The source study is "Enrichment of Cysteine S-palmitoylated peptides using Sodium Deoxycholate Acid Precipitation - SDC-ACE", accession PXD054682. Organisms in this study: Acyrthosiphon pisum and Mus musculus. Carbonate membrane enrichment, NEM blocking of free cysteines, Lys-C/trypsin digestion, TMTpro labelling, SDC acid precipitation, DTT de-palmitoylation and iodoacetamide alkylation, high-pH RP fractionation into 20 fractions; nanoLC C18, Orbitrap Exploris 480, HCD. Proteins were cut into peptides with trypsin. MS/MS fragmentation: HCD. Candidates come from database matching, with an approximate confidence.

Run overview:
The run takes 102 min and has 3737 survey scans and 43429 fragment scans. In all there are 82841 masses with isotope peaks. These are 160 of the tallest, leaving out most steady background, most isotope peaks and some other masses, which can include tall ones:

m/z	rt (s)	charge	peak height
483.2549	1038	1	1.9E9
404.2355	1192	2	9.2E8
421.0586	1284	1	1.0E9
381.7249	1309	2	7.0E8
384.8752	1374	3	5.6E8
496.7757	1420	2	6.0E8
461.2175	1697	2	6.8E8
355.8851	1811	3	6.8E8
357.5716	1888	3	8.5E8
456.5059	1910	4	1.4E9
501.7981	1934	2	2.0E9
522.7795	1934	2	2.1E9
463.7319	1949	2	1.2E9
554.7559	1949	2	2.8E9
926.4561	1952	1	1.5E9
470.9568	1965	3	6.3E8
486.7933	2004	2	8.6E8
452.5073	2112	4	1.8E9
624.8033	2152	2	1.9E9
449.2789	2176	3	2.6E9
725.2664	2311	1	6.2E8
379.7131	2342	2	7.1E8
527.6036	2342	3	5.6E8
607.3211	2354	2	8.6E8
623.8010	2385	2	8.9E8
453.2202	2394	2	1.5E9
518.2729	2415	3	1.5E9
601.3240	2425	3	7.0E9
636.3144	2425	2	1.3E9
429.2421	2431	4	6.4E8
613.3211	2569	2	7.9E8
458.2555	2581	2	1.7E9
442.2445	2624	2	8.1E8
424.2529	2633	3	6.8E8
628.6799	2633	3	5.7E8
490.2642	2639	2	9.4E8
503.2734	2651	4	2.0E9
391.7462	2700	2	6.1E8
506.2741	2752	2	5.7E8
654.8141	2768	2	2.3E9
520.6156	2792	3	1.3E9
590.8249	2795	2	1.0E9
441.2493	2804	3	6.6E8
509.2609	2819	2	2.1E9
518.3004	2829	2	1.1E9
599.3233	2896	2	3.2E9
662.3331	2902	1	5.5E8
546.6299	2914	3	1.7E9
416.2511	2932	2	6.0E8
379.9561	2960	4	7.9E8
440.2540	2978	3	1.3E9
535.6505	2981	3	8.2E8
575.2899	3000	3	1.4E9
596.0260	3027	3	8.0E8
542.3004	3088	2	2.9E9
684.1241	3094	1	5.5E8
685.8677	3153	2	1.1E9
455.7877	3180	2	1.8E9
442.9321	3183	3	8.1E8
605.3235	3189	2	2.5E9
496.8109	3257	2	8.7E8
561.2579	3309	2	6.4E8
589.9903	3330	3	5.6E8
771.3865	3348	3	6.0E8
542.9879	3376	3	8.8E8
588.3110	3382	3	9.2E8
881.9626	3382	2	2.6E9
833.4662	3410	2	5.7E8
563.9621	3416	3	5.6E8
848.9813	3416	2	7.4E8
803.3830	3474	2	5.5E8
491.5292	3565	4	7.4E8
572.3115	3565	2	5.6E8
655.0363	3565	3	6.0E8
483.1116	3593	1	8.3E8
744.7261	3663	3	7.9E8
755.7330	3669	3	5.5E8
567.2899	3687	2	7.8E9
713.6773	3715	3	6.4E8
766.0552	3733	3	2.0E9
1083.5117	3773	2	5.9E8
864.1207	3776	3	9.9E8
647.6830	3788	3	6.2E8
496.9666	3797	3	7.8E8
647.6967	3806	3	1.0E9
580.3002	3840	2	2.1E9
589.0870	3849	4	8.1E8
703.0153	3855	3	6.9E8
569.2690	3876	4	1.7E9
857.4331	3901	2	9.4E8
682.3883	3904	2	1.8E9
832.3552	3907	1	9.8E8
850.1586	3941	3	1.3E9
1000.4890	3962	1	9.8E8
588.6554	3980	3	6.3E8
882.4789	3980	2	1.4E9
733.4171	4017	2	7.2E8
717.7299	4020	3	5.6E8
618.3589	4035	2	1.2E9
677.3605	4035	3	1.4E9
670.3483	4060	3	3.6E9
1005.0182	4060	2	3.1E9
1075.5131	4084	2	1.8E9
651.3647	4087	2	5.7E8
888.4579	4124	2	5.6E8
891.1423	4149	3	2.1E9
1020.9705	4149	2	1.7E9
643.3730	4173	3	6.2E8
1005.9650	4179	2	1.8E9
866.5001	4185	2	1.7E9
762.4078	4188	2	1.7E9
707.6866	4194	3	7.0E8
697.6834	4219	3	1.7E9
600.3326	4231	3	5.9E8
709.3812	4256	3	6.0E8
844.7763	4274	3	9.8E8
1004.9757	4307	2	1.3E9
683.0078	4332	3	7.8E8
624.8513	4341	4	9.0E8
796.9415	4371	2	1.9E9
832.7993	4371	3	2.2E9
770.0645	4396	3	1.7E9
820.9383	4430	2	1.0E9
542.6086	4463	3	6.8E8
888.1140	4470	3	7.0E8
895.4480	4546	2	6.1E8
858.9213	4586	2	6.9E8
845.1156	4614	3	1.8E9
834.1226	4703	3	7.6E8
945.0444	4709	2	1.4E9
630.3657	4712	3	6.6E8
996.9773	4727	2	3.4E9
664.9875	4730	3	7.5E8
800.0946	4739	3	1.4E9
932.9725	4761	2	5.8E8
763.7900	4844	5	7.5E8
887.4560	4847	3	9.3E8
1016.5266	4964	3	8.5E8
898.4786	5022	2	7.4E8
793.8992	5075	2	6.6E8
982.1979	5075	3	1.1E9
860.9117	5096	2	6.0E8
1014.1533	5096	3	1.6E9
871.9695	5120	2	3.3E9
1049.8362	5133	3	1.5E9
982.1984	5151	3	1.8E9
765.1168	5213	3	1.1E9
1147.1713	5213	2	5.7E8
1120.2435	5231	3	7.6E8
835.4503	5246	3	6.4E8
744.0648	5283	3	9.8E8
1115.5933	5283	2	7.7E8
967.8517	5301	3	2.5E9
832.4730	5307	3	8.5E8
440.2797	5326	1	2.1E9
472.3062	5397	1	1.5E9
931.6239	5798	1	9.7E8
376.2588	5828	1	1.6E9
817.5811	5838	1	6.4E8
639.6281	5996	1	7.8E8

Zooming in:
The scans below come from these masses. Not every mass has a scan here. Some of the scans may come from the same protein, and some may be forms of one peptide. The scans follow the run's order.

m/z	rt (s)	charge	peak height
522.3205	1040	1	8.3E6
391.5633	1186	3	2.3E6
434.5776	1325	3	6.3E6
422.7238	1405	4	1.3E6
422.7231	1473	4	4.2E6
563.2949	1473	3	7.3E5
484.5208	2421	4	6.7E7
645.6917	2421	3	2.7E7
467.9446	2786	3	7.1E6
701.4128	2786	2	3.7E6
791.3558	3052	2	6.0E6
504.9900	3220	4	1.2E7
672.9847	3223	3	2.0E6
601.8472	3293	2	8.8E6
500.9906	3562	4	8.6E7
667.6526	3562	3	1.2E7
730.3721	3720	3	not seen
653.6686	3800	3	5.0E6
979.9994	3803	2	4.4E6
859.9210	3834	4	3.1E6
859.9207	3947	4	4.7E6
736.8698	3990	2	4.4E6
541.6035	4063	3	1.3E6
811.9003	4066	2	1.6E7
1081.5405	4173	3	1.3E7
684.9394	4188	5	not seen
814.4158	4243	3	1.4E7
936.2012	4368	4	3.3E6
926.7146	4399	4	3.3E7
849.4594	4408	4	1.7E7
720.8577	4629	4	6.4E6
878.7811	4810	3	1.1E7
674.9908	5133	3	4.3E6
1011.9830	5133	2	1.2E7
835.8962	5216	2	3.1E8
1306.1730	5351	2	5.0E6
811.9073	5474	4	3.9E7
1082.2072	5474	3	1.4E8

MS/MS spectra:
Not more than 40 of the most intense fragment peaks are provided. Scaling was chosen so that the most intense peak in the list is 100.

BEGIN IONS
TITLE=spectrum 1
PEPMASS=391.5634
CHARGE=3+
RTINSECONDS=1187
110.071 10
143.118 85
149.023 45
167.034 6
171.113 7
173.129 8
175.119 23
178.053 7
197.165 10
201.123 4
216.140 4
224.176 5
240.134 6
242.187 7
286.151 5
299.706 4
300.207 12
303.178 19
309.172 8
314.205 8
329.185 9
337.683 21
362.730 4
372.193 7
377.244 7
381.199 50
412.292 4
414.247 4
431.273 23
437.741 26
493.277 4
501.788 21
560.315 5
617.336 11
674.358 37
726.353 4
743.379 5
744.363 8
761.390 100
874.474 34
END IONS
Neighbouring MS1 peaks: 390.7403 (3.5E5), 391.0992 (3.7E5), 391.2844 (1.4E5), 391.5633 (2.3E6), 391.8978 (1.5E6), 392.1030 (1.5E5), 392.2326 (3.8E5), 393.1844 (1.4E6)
What it could be: unidentified

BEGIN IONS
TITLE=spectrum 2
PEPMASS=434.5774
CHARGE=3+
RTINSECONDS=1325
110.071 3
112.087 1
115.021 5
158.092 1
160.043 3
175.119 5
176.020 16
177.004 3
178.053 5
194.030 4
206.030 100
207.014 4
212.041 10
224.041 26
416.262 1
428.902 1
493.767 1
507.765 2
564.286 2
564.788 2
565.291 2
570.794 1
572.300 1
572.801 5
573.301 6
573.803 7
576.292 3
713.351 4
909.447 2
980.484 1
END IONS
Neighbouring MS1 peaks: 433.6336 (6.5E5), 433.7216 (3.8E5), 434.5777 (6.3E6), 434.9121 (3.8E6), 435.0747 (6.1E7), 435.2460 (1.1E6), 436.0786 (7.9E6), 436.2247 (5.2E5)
What it could be:
  (+304.21)-AGRHC(+57.02)GALR [90%]
Fragment annotation: y1 175.12; y4 416.26; y5 576.29; y6 713.35; b7(2+) 507.77; y1-NH3 158.09; y8-NH3 909.45; prec-NH3(3+) 428.90; Imm-H 110.07; Imm-R-NH3 112.09

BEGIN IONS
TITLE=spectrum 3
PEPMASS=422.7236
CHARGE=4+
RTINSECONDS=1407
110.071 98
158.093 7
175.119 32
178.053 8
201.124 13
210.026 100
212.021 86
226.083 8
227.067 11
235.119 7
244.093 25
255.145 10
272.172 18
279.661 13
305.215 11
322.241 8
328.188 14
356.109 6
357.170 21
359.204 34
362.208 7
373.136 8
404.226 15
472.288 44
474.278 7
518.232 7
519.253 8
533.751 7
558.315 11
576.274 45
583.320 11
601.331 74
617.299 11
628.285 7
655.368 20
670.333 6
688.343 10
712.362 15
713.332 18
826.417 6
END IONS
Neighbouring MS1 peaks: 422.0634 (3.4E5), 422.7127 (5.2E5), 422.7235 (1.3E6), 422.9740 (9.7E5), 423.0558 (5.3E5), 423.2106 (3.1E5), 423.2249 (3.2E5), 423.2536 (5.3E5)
What it could be:
  K(+304.21)GDQELHGDQTR [70%]
  (+304.21)-KGDQELHGDQTR [30%]
Fragment annotation (first sequence): y1 175.12; y3 404.23; y4 519.25; y5 576.27; y6 713.33; y6(2+) 357.17; y7 826.42; y11(2+) 628.29; y1-NH3 158.09; y9-NH3(2+) 533.75; internal-DQE 373.14; Imm-H 110.07; cleaved tag 305.22

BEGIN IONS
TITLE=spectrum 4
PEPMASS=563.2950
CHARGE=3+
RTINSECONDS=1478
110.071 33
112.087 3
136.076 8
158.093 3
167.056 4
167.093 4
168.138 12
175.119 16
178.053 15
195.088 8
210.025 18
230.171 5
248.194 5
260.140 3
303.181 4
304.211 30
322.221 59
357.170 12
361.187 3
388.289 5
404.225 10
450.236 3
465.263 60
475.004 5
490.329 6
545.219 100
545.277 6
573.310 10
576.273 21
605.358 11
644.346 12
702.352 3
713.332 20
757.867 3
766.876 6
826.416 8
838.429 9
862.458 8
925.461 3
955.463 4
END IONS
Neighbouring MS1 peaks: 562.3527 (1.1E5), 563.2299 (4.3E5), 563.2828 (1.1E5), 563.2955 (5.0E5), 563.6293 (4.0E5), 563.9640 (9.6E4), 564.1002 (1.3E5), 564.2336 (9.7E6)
What it could be:
  K(+304.21)GDQELHGDQTR [90%]
  (+304.21)-KGDQELHGDQTR [10%]
Fragment annotation (first sequence): y1 175.12; y3 404.23; y5 576.27; y6 713.33; y6(2+) 357.17; y7 826.42; y8 955.46; b2 490.33; b3 605.36; b3(2+) 303.18; b5 862.46; y1-NH3 158.09; Imm-H 110.07; Imm-R-NH3 112.09

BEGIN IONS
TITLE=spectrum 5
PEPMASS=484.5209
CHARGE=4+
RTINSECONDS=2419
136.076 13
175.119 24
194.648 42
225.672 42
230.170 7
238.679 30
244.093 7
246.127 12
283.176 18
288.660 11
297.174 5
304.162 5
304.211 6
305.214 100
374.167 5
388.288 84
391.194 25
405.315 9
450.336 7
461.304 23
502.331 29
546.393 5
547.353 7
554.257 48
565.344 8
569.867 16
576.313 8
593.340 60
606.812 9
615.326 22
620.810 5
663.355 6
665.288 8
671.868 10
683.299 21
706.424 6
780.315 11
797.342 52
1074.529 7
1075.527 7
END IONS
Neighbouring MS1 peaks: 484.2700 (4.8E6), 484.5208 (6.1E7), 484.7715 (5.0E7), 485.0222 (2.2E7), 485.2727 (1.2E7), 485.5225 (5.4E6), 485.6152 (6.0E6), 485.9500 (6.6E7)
What it could be:
  K(+304.21)C(+57.02)LK(+304.21)NEYSER [98%]
Fragment annotation: y1 175.12; y2 304.16; y3 391.19; y4 554.26; y5 683.30; y6 797.34; y7(2+) 615.33; y8(2+) 671.87; b2 593.34; b2(2+) 297.17; b3 706.42; b4(2+) 569.87; y3-NH3 374.17; y5-H2O 665.29; y6-NH3 780.32; y7-NH3(2+) 606.81; y8-NH3(2+) 663.36; b2-NH3 576.31; b2-NH3(2+) 288.66; a1 405.32; a2 565.34; internal-NE 244.09; internal-LK(+304.21) 546.39; internal-K(+304.21)N 547.35; Imm-Y 136.08; cleaved tag 305.21

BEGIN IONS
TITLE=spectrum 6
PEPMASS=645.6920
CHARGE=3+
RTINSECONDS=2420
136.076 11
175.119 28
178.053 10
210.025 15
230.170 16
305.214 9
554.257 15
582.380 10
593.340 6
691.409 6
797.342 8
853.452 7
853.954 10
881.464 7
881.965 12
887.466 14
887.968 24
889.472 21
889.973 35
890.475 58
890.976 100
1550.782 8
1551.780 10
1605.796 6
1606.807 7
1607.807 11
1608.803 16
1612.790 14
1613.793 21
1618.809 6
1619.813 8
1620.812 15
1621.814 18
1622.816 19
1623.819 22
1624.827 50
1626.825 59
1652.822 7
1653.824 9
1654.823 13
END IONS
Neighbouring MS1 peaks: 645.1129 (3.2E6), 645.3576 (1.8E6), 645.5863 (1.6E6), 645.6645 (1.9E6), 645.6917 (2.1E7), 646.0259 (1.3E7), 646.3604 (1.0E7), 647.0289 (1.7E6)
The same neutral mass as scan 5, at another charge and at about the same time. Recurring here: scan 5's b2, y1, y4 and y6.
What it could be:
  K(+304.21)C(+57.02)LK(+304.21)NEYSER [65%]
  (+304.21)-KC(+57.02)LK(+304.21)NEYSER [10%]
  other [25%]
Fragment annotation (first sequence): y1 175.12; y4 554.26; y6 797.34; b2 593.34; b6(2+) 691.41; Imm-Y 136.08; cleaved tag 305.21

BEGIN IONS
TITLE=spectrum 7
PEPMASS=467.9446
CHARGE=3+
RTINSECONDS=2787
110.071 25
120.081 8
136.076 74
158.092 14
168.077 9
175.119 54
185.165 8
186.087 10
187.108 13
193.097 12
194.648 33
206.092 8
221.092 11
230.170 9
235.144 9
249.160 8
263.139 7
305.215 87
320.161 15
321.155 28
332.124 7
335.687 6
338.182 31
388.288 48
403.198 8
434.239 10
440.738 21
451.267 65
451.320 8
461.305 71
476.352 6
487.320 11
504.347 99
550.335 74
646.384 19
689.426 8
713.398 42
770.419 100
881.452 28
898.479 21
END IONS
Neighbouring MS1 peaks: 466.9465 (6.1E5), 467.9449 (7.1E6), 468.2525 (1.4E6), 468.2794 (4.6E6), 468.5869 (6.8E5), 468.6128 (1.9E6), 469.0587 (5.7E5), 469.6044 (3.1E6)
What it could be:
  AK(+304.21)QGYVIYR [99%]
Fragment annotation: y1 175.12; y2 338.18; y3 451.27; y4 550.34; y5 713.40; y6 770.42; y7 898.48; b2 504.35; b4 689.43; y1-NH3 158.09; y2-NH3 321.16; y3-NH3 434.24; y7-NH3 881.45; b2-NH3 487.32; a2 476.35; internal-QG 186.09; internal-GY-CO 193.10; internal-GY 221.09; internal-YV-CO 235.14; internal-YV 263.14; internal-GYV 320.16; Imm-Y 136.08; cleaved tag 305.22

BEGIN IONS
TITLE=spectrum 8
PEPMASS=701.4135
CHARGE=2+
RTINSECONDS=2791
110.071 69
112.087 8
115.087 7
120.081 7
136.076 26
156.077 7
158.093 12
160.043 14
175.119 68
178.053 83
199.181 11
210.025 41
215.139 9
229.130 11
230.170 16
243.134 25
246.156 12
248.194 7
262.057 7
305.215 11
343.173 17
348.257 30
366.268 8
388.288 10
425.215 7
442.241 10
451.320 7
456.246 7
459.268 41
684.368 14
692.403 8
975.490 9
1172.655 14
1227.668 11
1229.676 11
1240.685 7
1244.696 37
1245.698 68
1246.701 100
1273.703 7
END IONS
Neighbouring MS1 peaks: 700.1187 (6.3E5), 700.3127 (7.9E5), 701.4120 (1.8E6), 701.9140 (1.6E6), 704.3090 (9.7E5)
What it could be:
  AK(+304.21)QGYVIYR [50%]
  other [50%]
Fragment annotation: y1 175.12; y1-NH3 158.09; prec-H2O(2+) 692.40; Imm-R-NH3 112.09; Imm-Y 136.08; cleaved tag 305.22

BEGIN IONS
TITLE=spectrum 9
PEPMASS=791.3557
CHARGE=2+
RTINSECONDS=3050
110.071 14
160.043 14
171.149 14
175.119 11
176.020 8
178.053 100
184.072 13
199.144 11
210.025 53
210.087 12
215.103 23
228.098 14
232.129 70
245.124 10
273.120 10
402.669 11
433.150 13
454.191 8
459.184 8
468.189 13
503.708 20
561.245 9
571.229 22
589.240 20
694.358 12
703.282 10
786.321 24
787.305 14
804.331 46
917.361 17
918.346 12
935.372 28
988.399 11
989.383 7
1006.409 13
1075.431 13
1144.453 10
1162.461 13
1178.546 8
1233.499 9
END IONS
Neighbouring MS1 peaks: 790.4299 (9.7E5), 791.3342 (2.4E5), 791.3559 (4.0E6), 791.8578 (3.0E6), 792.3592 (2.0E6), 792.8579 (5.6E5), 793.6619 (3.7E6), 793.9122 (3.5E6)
What it could be:
  GSGAC(+57.02)GVNTMASSAVVN [99%]
Fragment annotation: y2 232.13; b4 273.12; b5 433.15; b7 589.24; b8 703.28; b9 804.33; b10 935.37; b11 1006.41; y2-NH3 215.10; b3-H2O 184.07; b7-H2O 571.23; b9-H2O 786.32; b9-NH3 787.31; b10-H2O 917.36; b10-NH3 918.35; b11-H2O 988.40; b11-NH3 989.38; b12-H2O 1075.43; b13-H2O 1162.46; b14-H2O 1233.50; a4 245.12; a7 561.25; internal-VV-CO 171.15; internal-VV 199.14

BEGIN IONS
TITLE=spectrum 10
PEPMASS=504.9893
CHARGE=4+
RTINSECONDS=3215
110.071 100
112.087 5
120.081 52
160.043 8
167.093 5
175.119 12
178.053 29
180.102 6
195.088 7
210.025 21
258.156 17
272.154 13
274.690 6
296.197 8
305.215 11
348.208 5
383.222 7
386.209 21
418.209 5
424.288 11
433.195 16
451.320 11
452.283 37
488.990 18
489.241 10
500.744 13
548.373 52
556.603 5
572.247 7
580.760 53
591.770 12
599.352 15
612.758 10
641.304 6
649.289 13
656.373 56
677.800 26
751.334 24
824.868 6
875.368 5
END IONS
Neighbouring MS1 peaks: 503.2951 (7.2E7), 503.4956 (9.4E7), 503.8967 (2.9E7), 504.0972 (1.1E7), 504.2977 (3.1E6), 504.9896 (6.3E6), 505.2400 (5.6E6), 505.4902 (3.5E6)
What it could be:
  (+304.21)-FFGHC(+57.02)NDLDREM(+15.99)R [99%]
Fragment annotation: y1 175.12; y6(2+) 418.21; y9(2+) 612.76; b1 452.28; b2 599.35; b3 656.37; b7(2+) 591.77; y2-CH4SO 258.16; y6-CH4SO(2+) 386.21; y9-CH4SO(2+) 580.76; a1 424.29; prec-CH4SO(4+) 488.99; internal-GH-CO 167.09; internal-GH 195.09; Imm-H 110.07; Imm-R-NH3 112.09; Imm-F 120.08; cleaved tag 305.22; prec-CH4SO(4+)+i 489.24

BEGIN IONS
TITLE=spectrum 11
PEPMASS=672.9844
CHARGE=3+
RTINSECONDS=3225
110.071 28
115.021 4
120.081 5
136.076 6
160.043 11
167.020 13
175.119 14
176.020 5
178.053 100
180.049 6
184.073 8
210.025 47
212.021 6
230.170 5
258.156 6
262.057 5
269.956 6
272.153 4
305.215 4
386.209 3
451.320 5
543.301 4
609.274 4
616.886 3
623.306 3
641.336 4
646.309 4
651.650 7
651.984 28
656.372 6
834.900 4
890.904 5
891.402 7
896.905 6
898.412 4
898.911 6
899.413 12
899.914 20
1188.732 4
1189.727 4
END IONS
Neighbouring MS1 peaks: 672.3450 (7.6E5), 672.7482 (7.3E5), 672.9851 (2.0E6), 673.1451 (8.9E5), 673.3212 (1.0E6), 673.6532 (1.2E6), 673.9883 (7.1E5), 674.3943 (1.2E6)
What it could be:
  (+304.21)-FFGHC(+57.02)NDLDREM(+15.99)R [60%]
  other [40%]
Fragment annotation: y1 175.12; b3 656.37; y2-CH4SO 258.16; y4-CH4SO 543.30; prec-CH4SO(3+) 651.65; Imm-H 110.07; Imm-F 120.08; cleaved tag 305.22

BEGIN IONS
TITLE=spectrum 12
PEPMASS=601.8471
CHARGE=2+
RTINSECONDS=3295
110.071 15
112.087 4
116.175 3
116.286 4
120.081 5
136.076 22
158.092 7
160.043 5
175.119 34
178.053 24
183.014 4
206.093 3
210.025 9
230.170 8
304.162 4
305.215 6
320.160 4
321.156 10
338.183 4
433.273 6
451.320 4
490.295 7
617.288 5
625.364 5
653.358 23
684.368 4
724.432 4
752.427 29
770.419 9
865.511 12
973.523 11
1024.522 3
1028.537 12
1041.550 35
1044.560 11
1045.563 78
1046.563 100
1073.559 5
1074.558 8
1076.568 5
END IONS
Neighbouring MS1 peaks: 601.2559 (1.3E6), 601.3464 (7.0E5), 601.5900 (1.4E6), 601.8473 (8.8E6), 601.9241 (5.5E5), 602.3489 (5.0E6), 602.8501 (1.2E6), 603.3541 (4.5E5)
Relative to scan 7, this peptide measures about 199.13 Da lighter. Recurring here: that scan's y1, y2 and y6. Shifted by that mass: that scan's b4 to 490.30 (b2 here).
What it could be:
  (+304.21)-QGYVIYR [99%]
Fragment annotation: y1 175.12; y2 338.18; y6 770.42; b1 433.27; b2 490.30; b3 653.36; b4 752.43; b5 865.51; y1-NH3 158.09; y2-NH3 321.16; a3 625.36; a4 724.43; internal-GYV 320.16; Imm-R-NH3 112.09; Imm-Y 136.08; cleaved tag 305.22

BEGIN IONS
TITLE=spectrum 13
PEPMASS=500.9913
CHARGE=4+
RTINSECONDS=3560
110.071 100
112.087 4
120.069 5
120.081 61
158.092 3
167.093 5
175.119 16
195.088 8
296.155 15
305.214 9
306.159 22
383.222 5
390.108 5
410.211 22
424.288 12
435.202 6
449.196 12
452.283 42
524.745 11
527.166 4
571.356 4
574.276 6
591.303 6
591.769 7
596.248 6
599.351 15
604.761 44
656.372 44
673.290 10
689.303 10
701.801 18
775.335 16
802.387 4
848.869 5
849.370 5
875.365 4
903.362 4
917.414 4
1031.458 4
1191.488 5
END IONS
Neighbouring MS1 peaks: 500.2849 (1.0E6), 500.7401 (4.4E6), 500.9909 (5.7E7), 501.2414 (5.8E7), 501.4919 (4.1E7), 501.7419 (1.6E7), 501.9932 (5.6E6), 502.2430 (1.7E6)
Compared with scan 10, the neutral mass is about 15.99 Da lighter. The peaks in common include that scan's b1, b2, b3, b7(2+) and y1. Shifted by that mass, divided by the ion's charge: that scan's y6(2+) to 410.21, y9(2+) to 604.76.
What it could be:
  (+304.21)-FFGHC(+57.02)NDLDREMR [99%]
Fragment annotation: y1 175.12; y2 306.16; y3 435.20; y4 591.30; y4(2+) 296.16; y6(2+) 410.21; y8(2+) 524.75; y9(2+) 604.76; y10(2+) 673.29; y10(3+) 449.20; y11(2+) 701.80; y12(2+) 775.34; b1 452.28; b2 599.35; b3 656.37; b7(2+) 591.77; y1-NH3 158.09; y4-NH3 574.28; y5-NH3 689.30; y6-NH3 802.39; y7-NH3 917.41; y8-NH3 1031.46; y9-NH3 1191.49; y9-NH3(2+) 596.25; a1 424.29; a2 571.36; internal-GH-CO 167.09; internal-GH 195.09; internal-C(+57.02)ND 390.11; internal-HC(+57.02)ND 527.17; Imm-H 110.07; Imm-R-NH3 112.09; Imm-F 120.08; cleaved tag 305.21

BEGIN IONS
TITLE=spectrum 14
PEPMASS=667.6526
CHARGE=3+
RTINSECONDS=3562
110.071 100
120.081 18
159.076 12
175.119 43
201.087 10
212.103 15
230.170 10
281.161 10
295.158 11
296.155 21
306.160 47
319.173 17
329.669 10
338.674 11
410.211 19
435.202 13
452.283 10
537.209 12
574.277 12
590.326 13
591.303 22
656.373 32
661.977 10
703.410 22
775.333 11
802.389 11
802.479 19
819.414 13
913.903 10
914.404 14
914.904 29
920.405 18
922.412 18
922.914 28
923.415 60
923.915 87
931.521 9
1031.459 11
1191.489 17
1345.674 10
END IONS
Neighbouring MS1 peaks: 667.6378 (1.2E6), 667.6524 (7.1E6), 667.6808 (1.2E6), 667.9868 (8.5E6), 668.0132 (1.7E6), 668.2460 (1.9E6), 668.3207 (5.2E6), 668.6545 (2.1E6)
The same neutral mass as scan 13, at another charge and at about the same time. Shared peaks include scan 13's b3, y1, y2, y3, y4, y4(2+), y6(2+) and y12(2+).
What it could be:
  (+304.21)-FFGHC(+57.02)NDLDREMR [99%]
Fragment annotation: y1 175.12; y2 306.16; y3 435.20; y4 591.30; y4(2+) 296.16; y6 819.41; y6(2+) 410.21; y12(2+) 775.33; b1 452.28; b3 656.37; y4-NH3 574.28; y6-NH3 802.39; y8-NH3 1031.46; y9-NH3 1191.49; prec-NH3(3+) 661.98; Imm-H 110.07; Imm-F 120.08

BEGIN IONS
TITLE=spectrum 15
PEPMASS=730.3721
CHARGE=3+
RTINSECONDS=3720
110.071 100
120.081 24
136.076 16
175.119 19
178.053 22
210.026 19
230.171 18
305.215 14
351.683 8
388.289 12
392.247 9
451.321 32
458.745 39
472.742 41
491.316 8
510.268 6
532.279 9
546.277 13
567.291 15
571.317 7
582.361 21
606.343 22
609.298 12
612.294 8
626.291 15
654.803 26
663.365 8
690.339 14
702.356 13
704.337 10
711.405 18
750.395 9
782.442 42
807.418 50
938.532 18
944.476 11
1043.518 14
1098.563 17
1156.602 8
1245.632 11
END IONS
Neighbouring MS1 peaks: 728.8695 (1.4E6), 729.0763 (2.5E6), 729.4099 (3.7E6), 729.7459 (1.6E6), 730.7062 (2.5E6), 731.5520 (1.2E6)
What it could be:
  (+304.21)-HEMPPHIYAIADTAYR [90%]
Fragment annotation: y1 175.12; y4 510.27; y9 1043.52; y10 1156.60; b2 571.32; b3 702.36; b3(2+) 351.68; Imm-H 110.07; Imm-Y 136.08; cleaved tag 305.22

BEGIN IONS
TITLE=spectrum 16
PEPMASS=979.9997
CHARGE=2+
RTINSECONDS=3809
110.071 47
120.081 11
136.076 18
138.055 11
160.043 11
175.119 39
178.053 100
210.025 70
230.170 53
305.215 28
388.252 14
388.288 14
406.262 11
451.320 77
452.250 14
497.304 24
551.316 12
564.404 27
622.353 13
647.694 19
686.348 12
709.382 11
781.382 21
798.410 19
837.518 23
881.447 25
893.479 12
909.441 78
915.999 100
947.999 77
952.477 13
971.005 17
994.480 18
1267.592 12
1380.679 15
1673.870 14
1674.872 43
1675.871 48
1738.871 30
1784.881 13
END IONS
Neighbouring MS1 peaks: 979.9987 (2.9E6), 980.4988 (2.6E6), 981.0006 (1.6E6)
What it could be:
  (+304.21)-M(+15.99)YASM(+15.99)SDC(+57.02)LIK(+304.21) [99%]
Fragment annotation: y1 451.32; y2 564.40; y4 837.52; b1 452.25; b3 686.35; b2-CH4SO 551.32; b3-CH4SO 622.35; b4-CH4SO 709.38; prec-CH4SO(2+) 948.00; Imm-Y 136.08; cleaved tag 305.22

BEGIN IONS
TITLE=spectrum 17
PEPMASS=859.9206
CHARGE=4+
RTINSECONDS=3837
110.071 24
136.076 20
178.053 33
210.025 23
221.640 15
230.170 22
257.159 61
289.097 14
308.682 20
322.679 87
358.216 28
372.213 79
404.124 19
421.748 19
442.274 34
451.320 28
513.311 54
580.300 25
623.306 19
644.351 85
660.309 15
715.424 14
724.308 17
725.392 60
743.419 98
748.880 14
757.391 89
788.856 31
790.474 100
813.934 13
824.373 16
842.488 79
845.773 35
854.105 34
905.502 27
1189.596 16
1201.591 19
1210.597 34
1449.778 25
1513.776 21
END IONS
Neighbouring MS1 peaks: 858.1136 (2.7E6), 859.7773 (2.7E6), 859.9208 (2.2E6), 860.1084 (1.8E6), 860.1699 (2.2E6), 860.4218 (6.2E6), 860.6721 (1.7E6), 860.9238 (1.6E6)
What it could be:
  (+304.21)-HAMVVC(+57.02)QDTDDAYIPLNHM(+15.99)DPNQK(+304.21) [99%]
Fragment annotation: y1 451.32; y4 790.47; y5 905.50; y7 1189.60; y10 1513.78; y10(2+) 757.39; y11(2+) 813.93; b1 442.27; b1(2+) 221.64; b2 513.31; b2(2+) 257.16; b3 644.35; b3(2+) 322.68; b4 743.42; b4(2+) 372.21; b5 842.49; b5(2+) 421.75; b8(2+) 623.31; b11(2+) 788.86; b12(2+) 824.37; y10-CH4SO 1449.78; y10-CH4SO(2+) 725.39; y10-NH3(2+) 748.88; a4 715.42; internal-C(+57.02)Q 289.10; internal-C(+57.02)QD 404.12; internal-PLNHM(+15.99)D 724.31; Imm-H 110.07; Imm-Y 136.08

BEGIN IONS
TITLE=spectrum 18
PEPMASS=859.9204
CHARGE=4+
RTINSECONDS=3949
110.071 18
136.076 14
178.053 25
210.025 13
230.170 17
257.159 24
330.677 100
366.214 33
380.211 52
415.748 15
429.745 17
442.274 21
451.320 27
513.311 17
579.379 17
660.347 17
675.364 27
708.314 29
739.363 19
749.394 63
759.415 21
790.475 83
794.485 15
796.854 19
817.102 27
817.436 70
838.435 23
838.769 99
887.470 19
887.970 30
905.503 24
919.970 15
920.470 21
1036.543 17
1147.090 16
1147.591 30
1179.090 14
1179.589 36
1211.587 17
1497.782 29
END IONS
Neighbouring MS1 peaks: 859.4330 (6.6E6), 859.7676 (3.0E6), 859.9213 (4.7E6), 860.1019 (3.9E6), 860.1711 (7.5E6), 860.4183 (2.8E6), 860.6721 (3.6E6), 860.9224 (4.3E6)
Same precursor as scan 17, but 2 min later. A modification may sit on another residue here, which would move the fragments between the two sites. Recurring here: that scan's b1, b2, b2(2+), y1, y4 and y5.
What it could be:
  (+304.21)-HAM(+15.99)VVC(+57.02)QDTDDAYIPLNHMDPNQK(+304.21) [99%]
Fragment annotation: y1 451.32; y2 579.38; y4 790.48; y5 905.50; y6 1036.54; y10 1497.78; y10(2+) 749.39; y12(2+) 887.47; b1 442.27; b2 513.31; b2(2+) 257.16; b3 660.35; b3(2+) 330.68; b4 759.42; b4(2+) 380.21; b5(2+) 429.75; b11(2+) 796.85; b5-CH4SO 794.49; internal-PLNHMD 708.31; Imm-H 110.07; Imm-Y 136.08; y12(2+)+i 887.97

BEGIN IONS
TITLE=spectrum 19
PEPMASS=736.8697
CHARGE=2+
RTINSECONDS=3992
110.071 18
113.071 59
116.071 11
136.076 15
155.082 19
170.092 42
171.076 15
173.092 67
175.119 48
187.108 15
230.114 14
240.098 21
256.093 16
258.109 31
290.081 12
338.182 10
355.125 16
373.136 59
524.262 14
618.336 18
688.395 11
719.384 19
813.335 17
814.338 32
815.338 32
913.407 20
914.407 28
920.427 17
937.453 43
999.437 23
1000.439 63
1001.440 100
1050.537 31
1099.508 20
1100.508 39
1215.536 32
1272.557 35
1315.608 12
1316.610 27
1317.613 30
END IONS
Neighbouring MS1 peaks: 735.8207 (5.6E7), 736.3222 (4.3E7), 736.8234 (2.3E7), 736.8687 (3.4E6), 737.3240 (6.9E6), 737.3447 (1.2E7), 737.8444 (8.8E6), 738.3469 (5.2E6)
What it could be:
  (+304.21)-AC(+57.02)FGAENLMR [60%]
  other [40%]
Fragment annotation: y1 175.12; y8 937.45; y8-NH3 920.43

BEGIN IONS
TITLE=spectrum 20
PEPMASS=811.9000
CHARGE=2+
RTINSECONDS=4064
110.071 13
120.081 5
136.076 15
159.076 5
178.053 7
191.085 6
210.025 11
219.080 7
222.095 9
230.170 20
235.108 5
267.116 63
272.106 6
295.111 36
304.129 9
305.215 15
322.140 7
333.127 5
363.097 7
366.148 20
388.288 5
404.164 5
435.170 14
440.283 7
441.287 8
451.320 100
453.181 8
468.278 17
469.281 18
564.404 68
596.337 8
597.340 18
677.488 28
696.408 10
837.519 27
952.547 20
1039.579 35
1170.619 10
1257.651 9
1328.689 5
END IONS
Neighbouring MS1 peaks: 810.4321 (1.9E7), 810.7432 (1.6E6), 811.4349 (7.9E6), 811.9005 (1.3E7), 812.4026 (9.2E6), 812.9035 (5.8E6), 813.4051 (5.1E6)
Compared with scan 16, the neutral mass is about 336.20 Da lighter. The peaks in common include that scan's y1, y2 and y4.
What it could be:
  MYASMSDC(+57.02)LIK(+304.21) [99%]
Fragment annotation: y1 451.32; y2 564.40; y3 677.49; y4 837.52; y5 952.55; y6 1039.58; y7 1170.62; y8 1257.65; y9 1328.69; b2 295.11; b3 366.15; b4 453.18; b4-H2O 435.17; a2 267.12; internal-AS 159.08; internal-SM-CO 191.09; internal-SM 219.08; internal-YA 235.11; internal-YAS-H2O 304.13; internal-YAS 322.14; internal-SDC(+57.02) 363.10; Imm-Y 136.08; cleaved tag 305.22

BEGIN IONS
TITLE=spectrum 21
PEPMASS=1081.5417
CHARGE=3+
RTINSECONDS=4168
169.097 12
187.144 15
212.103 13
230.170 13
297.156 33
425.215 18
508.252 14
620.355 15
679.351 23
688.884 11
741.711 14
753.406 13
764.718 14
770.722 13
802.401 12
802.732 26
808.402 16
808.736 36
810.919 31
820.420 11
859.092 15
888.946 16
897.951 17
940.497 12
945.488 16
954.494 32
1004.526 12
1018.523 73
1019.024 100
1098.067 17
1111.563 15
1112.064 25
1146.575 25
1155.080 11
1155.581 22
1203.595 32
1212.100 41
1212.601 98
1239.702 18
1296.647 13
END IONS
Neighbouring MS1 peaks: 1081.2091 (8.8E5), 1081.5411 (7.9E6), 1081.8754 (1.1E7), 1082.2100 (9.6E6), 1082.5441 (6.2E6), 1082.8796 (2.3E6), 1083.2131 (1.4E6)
What it could be:
  (+304.21)-C(+57.02)QVK(+304.21)DHEDSSLQWSNPAQQTLY [90%]
Fragment annotation: y7 820.42; b5 1239.70; b5(2+) 620.36; b6(2+) 688.88; b7(2+) 753.41; b8(2+) 810.92; b10(2+) 897.95; b11(2+) 954.49; b12(2+) 1018.52; b13(2+) 1111.56; b14(2+) 1155.08; b15(2+) 1212.10; b10-H2O(2+) 888.95; b11-H2O(2+) 945.49; b14-NH3(2+) 1146.58; b15-NH3(2+) 1203.60; internal-PA 169.10; internal-NP 212.10; internal-PAQ 297.16; internal-PAQQ 425.22; b12(2+)+i 1019.02; b13(2+)+i 1112.06; b14(2+)+i 1155.58; b15(2+)+i 1212.60

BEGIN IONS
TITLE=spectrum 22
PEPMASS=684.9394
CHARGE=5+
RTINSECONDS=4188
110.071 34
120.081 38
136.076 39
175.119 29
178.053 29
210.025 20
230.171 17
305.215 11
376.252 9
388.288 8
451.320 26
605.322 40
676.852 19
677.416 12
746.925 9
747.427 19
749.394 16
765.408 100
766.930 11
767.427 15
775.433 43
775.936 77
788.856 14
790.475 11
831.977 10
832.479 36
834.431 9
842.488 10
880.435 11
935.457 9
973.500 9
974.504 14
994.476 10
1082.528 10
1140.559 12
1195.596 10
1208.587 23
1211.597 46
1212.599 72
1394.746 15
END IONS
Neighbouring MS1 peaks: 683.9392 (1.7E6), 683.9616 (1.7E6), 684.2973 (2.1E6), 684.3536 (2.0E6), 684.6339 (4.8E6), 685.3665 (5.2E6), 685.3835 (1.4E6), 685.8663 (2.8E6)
Compared with scan 18, this peptide measures about 15.99 Da lighter. The peaks in common include scan 18's y1, y4 and y10(2+). Shifted by that mass, divided by the ion's charge: scan 18's b11(2+) to 788.86.
What it could be:
  (+304.21)-HAMVVC(+57.02)QDTDDAYIPLNHMDPNQK(+304.21) [60%]
  other [40%]
Fragment annotation: y1 451.32; y4 790.48; y10(2+) 749.39; b5 842.49; b11(2+) 788.86; Imm-H 110.07; Imm-Y 136.08; cleaved tag 305.22

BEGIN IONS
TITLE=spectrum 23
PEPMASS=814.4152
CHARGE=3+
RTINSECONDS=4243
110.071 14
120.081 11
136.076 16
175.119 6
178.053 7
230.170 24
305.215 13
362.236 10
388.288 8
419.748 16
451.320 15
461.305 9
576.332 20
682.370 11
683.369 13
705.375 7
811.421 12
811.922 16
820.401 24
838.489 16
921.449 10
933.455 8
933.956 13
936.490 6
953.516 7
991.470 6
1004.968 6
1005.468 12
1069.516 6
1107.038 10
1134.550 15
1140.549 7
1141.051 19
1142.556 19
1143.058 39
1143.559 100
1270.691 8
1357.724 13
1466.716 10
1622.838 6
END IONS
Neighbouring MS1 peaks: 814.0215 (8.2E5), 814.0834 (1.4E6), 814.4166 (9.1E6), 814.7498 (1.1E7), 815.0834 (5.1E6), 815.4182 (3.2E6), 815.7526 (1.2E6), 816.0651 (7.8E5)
What it could be:
  (+304.21)-GVN(+0.98)EDTYSGFLDC(+57.02)ARK(+304.21) [99%]
Fragment annotation: y1 451.32; y4 838.49; y4(2+) 419.75; y5 953.52; y8 1270.69; y9 1357.72; y11(2+) 811.42; y13(2+) 933.46; b1 362.24; b2 461.31; b3 576.33; b4 705.38; b5 820.40; b6 921.45; y5-NH3 936.49; Imm-F 120.08; Imm-Y 136.08; cleaved tag 305.22; y11(2+)+i 811.92; y13(2+)+i 933.96

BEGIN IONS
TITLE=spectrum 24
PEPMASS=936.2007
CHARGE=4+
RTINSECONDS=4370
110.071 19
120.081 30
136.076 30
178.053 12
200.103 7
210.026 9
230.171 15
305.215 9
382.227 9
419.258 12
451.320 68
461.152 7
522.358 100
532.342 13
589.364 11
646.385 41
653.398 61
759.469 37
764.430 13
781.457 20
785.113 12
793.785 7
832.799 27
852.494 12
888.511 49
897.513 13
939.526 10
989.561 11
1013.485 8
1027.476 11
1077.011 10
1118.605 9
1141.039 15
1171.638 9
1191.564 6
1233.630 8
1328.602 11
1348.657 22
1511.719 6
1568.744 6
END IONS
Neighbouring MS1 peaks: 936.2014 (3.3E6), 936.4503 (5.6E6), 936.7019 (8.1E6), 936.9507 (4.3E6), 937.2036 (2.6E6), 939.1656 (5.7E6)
What it could be:
  (+304.21)-NLGGLETEDDYGYQGHVQTC(+57.02)NFSAQMAK(+304.21) [99%]
Fragment annotation: y1 451.32; y2 522.36; y3 653.40; y4 781.46; y5 852.49; y6 939.53; b1 419.26; b2 532.34; b3 589.36; b4 646.39; b5 759.47; b6 888.51; b7 989.56; b8 1118.61; b9 1233.63; b10 1348.66; b11 1511.72; b12 1568.74; b16(2+) 1027.48; b17(2+) 1077.01; b18(2+) 1141.04; b19(2+) 1191.56; b21(2+) 1328.60; y4-NH3 764.43; internal-AQ 200.10; internal-TEDD 461.15; Imm-H 110.07; Imm-F 120.08; Imm-Y 136.08; cleaved tag 305.22

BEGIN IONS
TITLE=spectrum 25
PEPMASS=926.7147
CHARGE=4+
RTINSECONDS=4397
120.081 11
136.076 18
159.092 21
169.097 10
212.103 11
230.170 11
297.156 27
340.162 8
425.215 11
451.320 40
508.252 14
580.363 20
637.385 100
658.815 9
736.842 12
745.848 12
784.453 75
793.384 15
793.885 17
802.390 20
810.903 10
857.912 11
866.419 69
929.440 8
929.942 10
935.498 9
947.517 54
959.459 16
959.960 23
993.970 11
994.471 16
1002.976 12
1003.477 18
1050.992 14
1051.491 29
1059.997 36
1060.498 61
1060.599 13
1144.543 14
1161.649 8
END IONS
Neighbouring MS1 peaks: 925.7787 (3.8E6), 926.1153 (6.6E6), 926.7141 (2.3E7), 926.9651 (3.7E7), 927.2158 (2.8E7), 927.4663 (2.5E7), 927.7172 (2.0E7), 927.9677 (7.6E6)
What it could be:
  C(+57.02)QVK(+304.21)DHEDSSLQWSNPAQQTLYFGEK(+304.21) [99%]
Fragment annotation: y1 451.32; y2 580.36; y3 637.39; y4 784.45; y5 947.52; y6 1060.60; y7 1161.65; b5 935.50; b8(2+) 658.82; b10(2+) 745.85; b11(2+) 802.39; b12(2+) 866.42; b13(2+) 959.46; b14(2+) 1002.98; b15(2+) 1060.00; b10-H2O(2+) 736.84; b11-H2O(2+) 793.38; b12-NH3(2+) 857.91; b14-H2O(2+) 993.97; b14-NH3(2+) 994.47; b15-H2O(2+) 1050.99; b15-NH3(2+) 1051.49; internal-PA 169.10; internal-NP 212.10; internal-PAQ 297.16; internal-PAQQ 425.22; Imm-F 120.08; Imm-Y 136.08; Imm-W 159.09; b11-H2O(2+)+i 793.89; b13(2+)+i 959.96; b14(2+)+i 1003.48; b15(2+)+i 1060.50

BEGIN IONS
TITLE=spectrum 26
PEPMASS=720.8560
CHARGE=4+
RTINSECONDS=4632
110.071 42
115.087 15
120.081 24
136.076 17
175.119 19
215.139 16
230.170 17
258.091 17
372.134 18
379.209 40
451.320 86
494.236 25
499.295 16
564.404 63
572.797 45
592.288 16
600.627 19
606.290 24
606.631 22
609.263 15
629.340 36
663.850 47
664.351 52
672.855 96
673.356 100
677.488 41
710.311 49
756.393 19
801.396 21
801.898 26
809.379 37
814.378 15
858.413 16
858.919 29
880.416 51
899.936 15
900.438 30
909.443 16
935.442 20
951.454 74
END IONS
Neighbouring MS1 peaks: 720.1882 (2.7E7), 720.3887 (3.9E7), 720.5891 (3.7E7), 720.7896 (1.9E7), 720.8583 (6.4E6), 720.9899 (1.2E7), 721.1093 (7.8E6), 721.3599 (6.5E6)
What it could be:
  (+304.21)-RHGESIC(+57.02)LSPC(+57.02)NTLAAVTDDFGR [99%]
Fragment annotation: y1 175.12; y3 379.21; y4 494.24; y5 609.26; y6 710.31; y7 809.38; y8 880.42; y9 951.45; b7(2+) 572.80; b8(2+) 629.34; b9(2+) 672.86; b11(2+) 801.40; b12(2+) 858.41; b9-H2O(2+) 663.85; b13-H2O(2+) 899.94; internal-TL 215.14; internal-PC(+57.02) 258.09; internal-PC(+57.02)N 372.13; Imm-H 110.07; Imm-F 120.08; b9-H2O(2+)+i 664.35; b9(2+)+i 673.36; b11(2+)+i 801.90; b12(2+)+i 858.92; b13-H2O(2+)+i 900.44

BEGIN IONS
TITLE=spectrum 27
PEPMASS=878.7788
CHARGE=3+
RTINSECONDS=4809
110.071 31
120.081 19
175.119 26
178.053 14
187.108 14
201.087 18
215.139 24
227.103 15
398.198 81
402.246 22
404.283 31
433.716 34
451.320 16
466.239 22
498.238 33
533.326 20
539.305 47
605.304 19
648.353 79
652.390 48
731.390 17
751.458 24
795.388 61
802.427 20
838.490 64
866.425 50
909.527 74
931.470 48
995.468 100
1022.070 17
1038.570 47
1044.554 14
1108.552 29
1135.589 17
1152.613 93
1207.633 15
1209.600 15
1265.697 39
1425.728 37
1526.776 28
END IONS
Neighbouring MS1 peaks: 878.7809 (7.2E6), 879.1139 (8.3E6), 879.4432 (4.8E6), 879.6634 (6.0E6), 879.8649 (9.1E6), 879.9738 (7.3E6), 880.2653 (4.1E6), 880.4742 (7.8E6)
What it could be:
  (+304.21)-VEDM(+15.99)AELTC(+57.02)LNEASVLHNLR [99%]
Fragment annotation: y1 175.12; y3 402.25; y4 539.31; y5 652.39; y6 751.46; y7 838.49; y8 909.53; y9 1038.57; y10 1152.61; y11 1265.70; y12 1425.73; y13 1526.78; b1 404.28; b2 533.33; b3 648.35; b4 795.39; b5 866.43; b6 995.47; b7 1108.55; b8 1209.60; y10-NH3 1135.59; b4-CH4SO 731.39; b5-CH4SO 802.43; b6-CH4SO 931.47; b7-CH4SO 1044.55; internal-SV 187.11; internal-AE 201.09; internal-LT 215.14; Imm-H 110.07

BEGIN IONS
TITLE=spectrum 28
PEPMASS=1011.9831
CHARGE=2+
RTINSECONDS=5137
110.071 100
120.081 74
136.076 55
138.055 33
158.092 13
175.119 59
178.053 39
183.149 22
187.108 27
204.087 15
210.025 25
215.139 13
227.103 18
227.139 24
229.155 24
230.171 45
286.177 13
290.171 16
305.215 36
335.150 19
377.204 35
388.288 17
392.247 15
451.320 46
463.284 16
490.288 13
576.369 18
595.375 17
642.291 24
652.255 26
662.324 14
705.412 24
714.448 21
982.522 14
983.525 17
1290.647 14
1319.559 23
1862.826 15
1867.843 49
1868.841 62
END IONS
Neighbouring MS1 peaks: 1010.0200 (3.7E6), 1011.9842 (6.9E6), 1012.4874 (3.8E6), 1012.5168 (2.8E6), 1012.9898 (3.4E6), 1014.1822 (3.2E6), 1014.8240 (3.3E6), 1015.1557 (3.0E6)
What it could be:
  (+304.21)-SALEYNIFEGMEC(+57.02)R [99%]
Fragment annotation: y1 175.12; y2 335.15; y5 652.26; b1 392.25; b2 463.28; b3 576.37; b4 705.41; b6 982.52; y1-NH3 158.09; Imm-F 120.08; Imm-Y 136.08; cleaved tag 305.22; b6+i 983.53

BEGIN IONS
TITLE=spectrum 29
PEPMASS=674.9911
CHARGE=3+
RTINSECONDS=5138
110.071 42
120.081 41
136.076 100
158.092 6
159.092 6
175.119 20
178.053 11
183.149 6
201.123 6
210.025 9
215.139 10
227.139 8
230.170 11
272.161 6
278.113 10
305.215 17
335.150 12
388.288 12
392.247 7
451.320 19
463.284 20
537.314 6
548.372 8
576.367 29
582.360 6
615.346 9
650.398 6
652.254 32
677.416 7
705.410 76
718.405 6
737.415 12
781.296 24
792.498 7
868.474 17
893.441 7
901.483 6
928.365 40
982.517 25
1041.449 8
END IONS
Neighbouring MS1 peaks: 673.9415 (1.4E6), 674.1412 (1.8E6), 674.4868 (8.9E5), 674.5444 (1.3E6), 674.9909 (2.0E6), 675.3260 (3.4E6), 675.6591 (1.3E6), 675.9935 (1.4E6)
Same neutral mass as scan 28, at another charge and at about the same time. Shared peaks include that scan's b1, b2, b3, b4, b6, y1, y2 and y5.
What it could be:
  (+304.21)-SALEYNIFEGMEC(+57.02)R [99%]
Fragment annotation: y1 175.12; y2 335.15; y5 652.25; y6 781.30; y7 928.37; y8 1041.45; b1 392.25; b2 463.28; b3 576.37; b4 705.41; b5 868.47; b6 982.52; y1-NH3 158.09; a3 548.37; a4 677.42; internal-YN 278.11; Imm-F 120.08; Imm-Y 136.08; cleaved tag 305.22

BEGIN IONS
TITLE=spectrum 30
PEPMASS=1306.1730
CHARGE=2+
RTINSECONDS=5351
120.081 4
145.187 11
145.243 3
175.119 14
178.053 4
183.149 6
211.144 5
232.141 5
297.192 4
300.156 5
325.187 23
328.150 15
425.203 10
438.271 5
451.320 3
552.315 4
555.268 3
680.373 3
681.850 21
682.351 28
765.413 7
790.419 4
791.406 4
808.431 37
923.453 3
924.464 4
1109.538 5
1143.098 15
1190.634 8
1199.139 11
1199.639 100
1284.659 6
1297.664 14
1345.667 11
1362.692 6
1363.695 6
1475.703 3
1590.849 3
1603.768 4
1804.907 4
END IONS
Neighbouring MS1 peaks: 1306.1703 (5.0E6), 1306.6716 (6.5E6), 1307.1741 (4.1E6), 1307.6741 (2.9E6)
What it could be:
  (+42.01)-GDLPLNINIQEPRWDQSTFLGR [99%]
Fragment annotation: y1 175.12; y2 232.14; y6 680.37; y7 808.43; y8 923.45; y9 1109.54; y11 1362.69; y11(2+) 681.85; y20(2+) 1199.14; b3 328.15; b4 425.20; b7 765.41; y7-H2O 790.42; y7-NH3 791.41; y11-NH3 1345.67; y20-NH3(2+) 1190.63; a3 300.16; prec-NH3(2+) 1297.66; internal-LP-CO 183.15; internal-LP 211.14; internal-PLN 325.19; internal-LPLN 438.27; internal-PLNIN 552.32; internal-PRWD 555.27; Imm-F 120.08; y11(2+)+i 682.35; y11+i 1363.70

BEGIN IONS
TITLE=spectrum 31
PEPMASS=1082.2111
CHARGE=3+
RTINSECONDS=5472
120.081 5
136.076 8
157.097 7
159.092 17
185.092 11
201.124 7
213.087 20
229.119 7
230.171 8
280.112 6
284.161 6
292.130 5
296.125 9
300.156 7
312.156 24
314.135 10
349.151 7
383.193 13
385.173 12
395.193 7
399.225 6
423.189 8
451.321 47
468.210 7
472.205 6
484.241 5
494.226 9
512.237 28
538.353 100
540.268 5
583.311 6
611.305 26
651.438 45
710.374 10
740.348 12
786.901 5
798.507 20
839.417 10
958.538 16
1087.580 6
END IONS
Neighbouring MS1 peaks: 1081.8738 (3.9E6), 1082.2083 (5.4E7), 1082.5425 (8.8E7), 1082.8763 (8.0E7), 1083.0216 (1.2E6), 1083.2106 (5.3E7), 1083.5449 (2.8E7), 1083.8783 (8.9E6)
What it could be:
  VEPDVAEVVGYQWLSPSEATEC(+57.02)FLSK(+304.21) [90%]
Fragment annotation: y1 451.32; y2 538.35; y3 651.44; y4 798.51; y5 958.54; y6 1087.58; y11(2+) 786.90; b2 229.12; b5 540.27; b6 611.31; b7 740.35; b8 839.42; b4-H2O 423.19; a2 201.12; a6 583.31; internal-VG 157.10; internal-SP 185.09; internal-PD 213.09; internal-YQ 292.13; internal-PSE-H2O 296.13; internal-VAE 300.16; internal-PDV 312.16; internal-PSE 314.14; internal-GYQ 349.15; internal-PDVA 383.19; internal-PSEA 385.17; internal-VAEV 399.23; internal-PDVAE 512.24; Imm-F 120.08; Imm-Y 136.08; Imm-W 159.09

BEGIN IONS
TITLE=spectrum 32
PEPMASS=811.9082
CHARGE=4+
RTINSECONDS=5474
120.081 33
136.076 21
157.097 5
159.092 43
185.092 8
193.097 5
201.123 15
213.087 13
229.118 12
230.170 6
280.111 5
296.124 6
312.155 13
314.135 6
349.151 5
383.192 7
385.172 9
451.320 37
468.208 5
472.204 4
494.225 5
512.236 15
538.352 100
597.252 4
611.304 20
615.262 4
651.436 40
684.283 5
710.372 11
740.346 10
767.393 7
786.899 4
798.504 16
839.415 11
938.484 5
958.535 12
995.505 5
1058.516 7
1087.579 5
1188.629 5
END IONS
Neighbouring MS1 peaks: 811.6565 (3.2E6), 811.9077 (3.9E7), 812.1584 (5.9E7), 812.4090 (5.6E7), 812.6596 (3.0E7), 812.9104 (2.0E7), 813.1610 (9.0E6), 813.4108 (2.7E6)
Same neutral mass as scan 31, in a different charge state and at about the same time. Shared peaks include scan 31's b8, y1, y2, y3, y4, y5, y6 and y11(2+).
What it could be:
  VEPDVAEVVGYQWLSPSEATEC(+57.02)FLSK(+304.21) [95%]
Fragment annotation: y1 451.32; y2 538.35; y3 651.44; y4 798.50; y5 958.54; y6 1087.58; y7 1188.63; y11(2+) 786.90; b2 229.12; b6 611.30; b7 740.35; b8 839.42; b9 938.48; b10 995.51; a2 201.12; internal-VG 157.10; internal-SP 185.09; internal-PD 213.09; internal-PSE-H2O 296.12; internal-PDV 312.16; internal-PSE 314.14; internal-GYQ 349.15; internal-PDVA 383.19; internal-PSEA 385.17; internal-PDVAE 512.24; internal-PSEATE 615.26; Imm-F 120.08; Imm-Y 136.08; Imm-W 159.09

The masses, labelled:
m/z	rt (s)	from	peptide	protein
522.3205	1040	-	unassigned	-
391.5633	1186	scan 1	unassigned	-
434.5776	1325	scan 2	(+304.21)-AGRHC(+57.02)GALR	Rpl15
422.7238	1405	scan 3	K(+304.21)GDQELHGDQTR (site uncertain)	Cadm3
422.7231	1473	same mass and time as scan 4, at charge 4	K(+304.21)GDQELHGDQTR (site uncertain)	Cadm3
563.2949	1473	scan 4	K(+304.21)GDQELHGDQTR (site uncertain)	Cadm3
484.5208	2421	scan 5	K(+304.21)C(+57.02)LK(+304.21)NEYSER	Cmc2
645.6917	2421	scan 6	K(+304.21)C(+57.02)LK(+304.21)NEYSER (uncertain)	Cmc2, if the peptide is right
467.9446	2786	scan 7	AK(+304.21)QGYVIYR	Rpl15
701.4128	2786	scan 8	AK(+304.21)QGYVIYR (uncertain)	Rpl15, if the peptide is right
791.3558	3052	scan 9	GSGAC(+57.02)GVNTMASSAVVN	Ctsf
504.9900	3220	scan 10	(+304.21)-FFGHC(+57.02)NDLDREM(+15.99)R	Cmc2
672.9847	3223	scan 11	(+304.21)-FFGHC(+57.02)NDLDREM(+15.99)R (uncertain)	Cmc2, if the peptide is right
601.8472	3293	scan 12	(+304.21)-QGYVIYR	Rpl15
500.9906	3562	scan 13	(+304.21)-FFGHC(+57.02)NDLDREMR	Cmc2
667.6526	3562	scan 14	(+304.21)-FFGHC(+57.02)NDLDREMR	Cmc2
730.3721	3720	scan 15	(+304.21)-HEMPPHIYAIADTAYR	Myh11
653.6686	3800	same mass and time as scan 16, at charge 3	(+304.21)-M(+15.99)YASM(+15.99)SDC(+57.02)LIK(+304.21)	Slc25a22
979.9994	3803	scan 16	(+304.21)-M(+15.99)YASM(+15.99)SDC(+57.02)LIK(+304.21)	Slc25a22
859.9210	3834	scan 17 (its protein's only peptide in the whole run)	(+304.21)-HAMVVC(+57.02)QDTDDAYIPLNHM(+15.99)DPNQK(+304.21)	Dhtkd1 (rests on one peptide)
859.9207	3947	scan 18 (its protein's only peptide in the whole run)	(+304.21)-HAM(+15.99)VVC(+57.02)QDTDDAYIPLNHMDPNQK(+304.21)	Dhtkd1 (rests on one peptide)
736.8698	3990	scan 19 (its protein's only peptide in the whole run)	(+304.21)-AC(+57.02)FGAENLMR (uncertain)	Gnl3l, if the peptide is right (rests on one peptide)
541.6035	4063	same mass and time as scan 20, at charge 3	MYASMSDC(+57.02)LIK(+304.21)	Slc25a22
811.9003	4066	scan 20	MYASMSDC(+57.02)LIK(+304.21)	Slc25a22
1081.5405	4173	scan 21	(+304.21)-C(+57.02)QVK(+304.21)DHEDSSLQWSNPAQQTLY	Cadm3
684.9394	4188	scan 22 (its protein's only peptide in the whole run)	(+304.21)-HAMVVC(+57.02)QDTDDAYIPLNHMDPNQK(+304.21) (uncertain)	Dhtkd1, if the peptide is right (rests on one peptide)
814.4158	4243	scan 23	(+304.21)-GVN(+0.98)EDTYSGFLDC(+57.02)ARK(+304.21)	Slc25a22
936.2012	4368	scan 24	(+304.21)-NLGGLETEDDYGYQGHVQTC(+57.02)NFSAQMAK(+304.21)	Ctsf
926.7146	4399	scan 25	C(+57.02)QVK(+304.21)DHEDSSLQWSNPAQQTLYFGEK(+304.21)	Cadm3
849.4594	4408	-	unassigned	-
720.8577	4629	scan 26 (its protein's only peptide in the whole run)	(+304.21)-RHGESIC(+57.02)LSPC(+57.02)NTLAAVTDDFGR	Rab3gap2 (rests on one peptide)
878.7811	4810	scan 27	(+304.21)-VEDM(+15.99)AELTC(+57.02)LNEASVLHNLR	Myh11
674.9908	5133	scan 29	(+304.21)-SALEYNIFEGMEC(+57.02)R	Dpysl2
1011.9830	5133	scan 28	(+304.21)-SALEYNIFEGMEC(+57.02)R	Dpysl2
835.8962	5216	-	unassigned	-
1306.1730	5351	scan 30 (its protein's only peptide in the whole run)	(+42.01)-GDLPLNINIQEPRWDQSTFLGR	Sfxn3 (rests on one peptide)
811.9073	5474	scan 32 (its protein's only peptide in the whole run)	VEPDVAEVVGYQWLSPSEATEC(+57.02)FLSK(+304.21)	Nudt19 (rests on one peptide)
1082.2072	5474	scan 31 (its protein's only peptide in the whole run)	VEPDVAEVVGYQWLSPSEATEC(+57.02)FLSK(+304.21)	Nudt19 (rests on one peptide)

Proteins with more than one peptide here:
- Scans 2, 7 and 12: 3 peptides of Large ribosomal subunit protein eL15 (Rpl15, Q9CZM2). These scans cover residues 55-63 and 106-114 of its 204 residues. Scan 8 may belong here too.
- Scans 3, 4, 21 and 25: 3 peptides of Cell adhesion molecule 3 (Cadm3, Q99N28). These scans cover residues 48-73 and 165-176 of its 396 residues.
- Scans 5, 10, 13 and 14: 2 peptides of COX assembly mitochondrial protein 2 homolog (Cmc2, Q8K199). These scans cover residues 33-55 of its 79 residues. Scans 6 and 11 may belong here too.
- Scans 9 and 24: 2 peptides of Cathepsin F (Ctsf, Q9R013). These scans cover residues 325-352 and 446-462 of its 462 residues.
- Scans 15 and 27: 2 peptides of Myosin-11 (Myh11, O08638). These scans cover residues 87-106 and 148-163 of its 1972 residues.
- Scans 16, 20 and 23: 2 peptides of Mitochondrial glutamate carrier 1 (Slc25a22, Q9D6M3). These scans cover residues 45-55 and 259-274 of its 323 residues.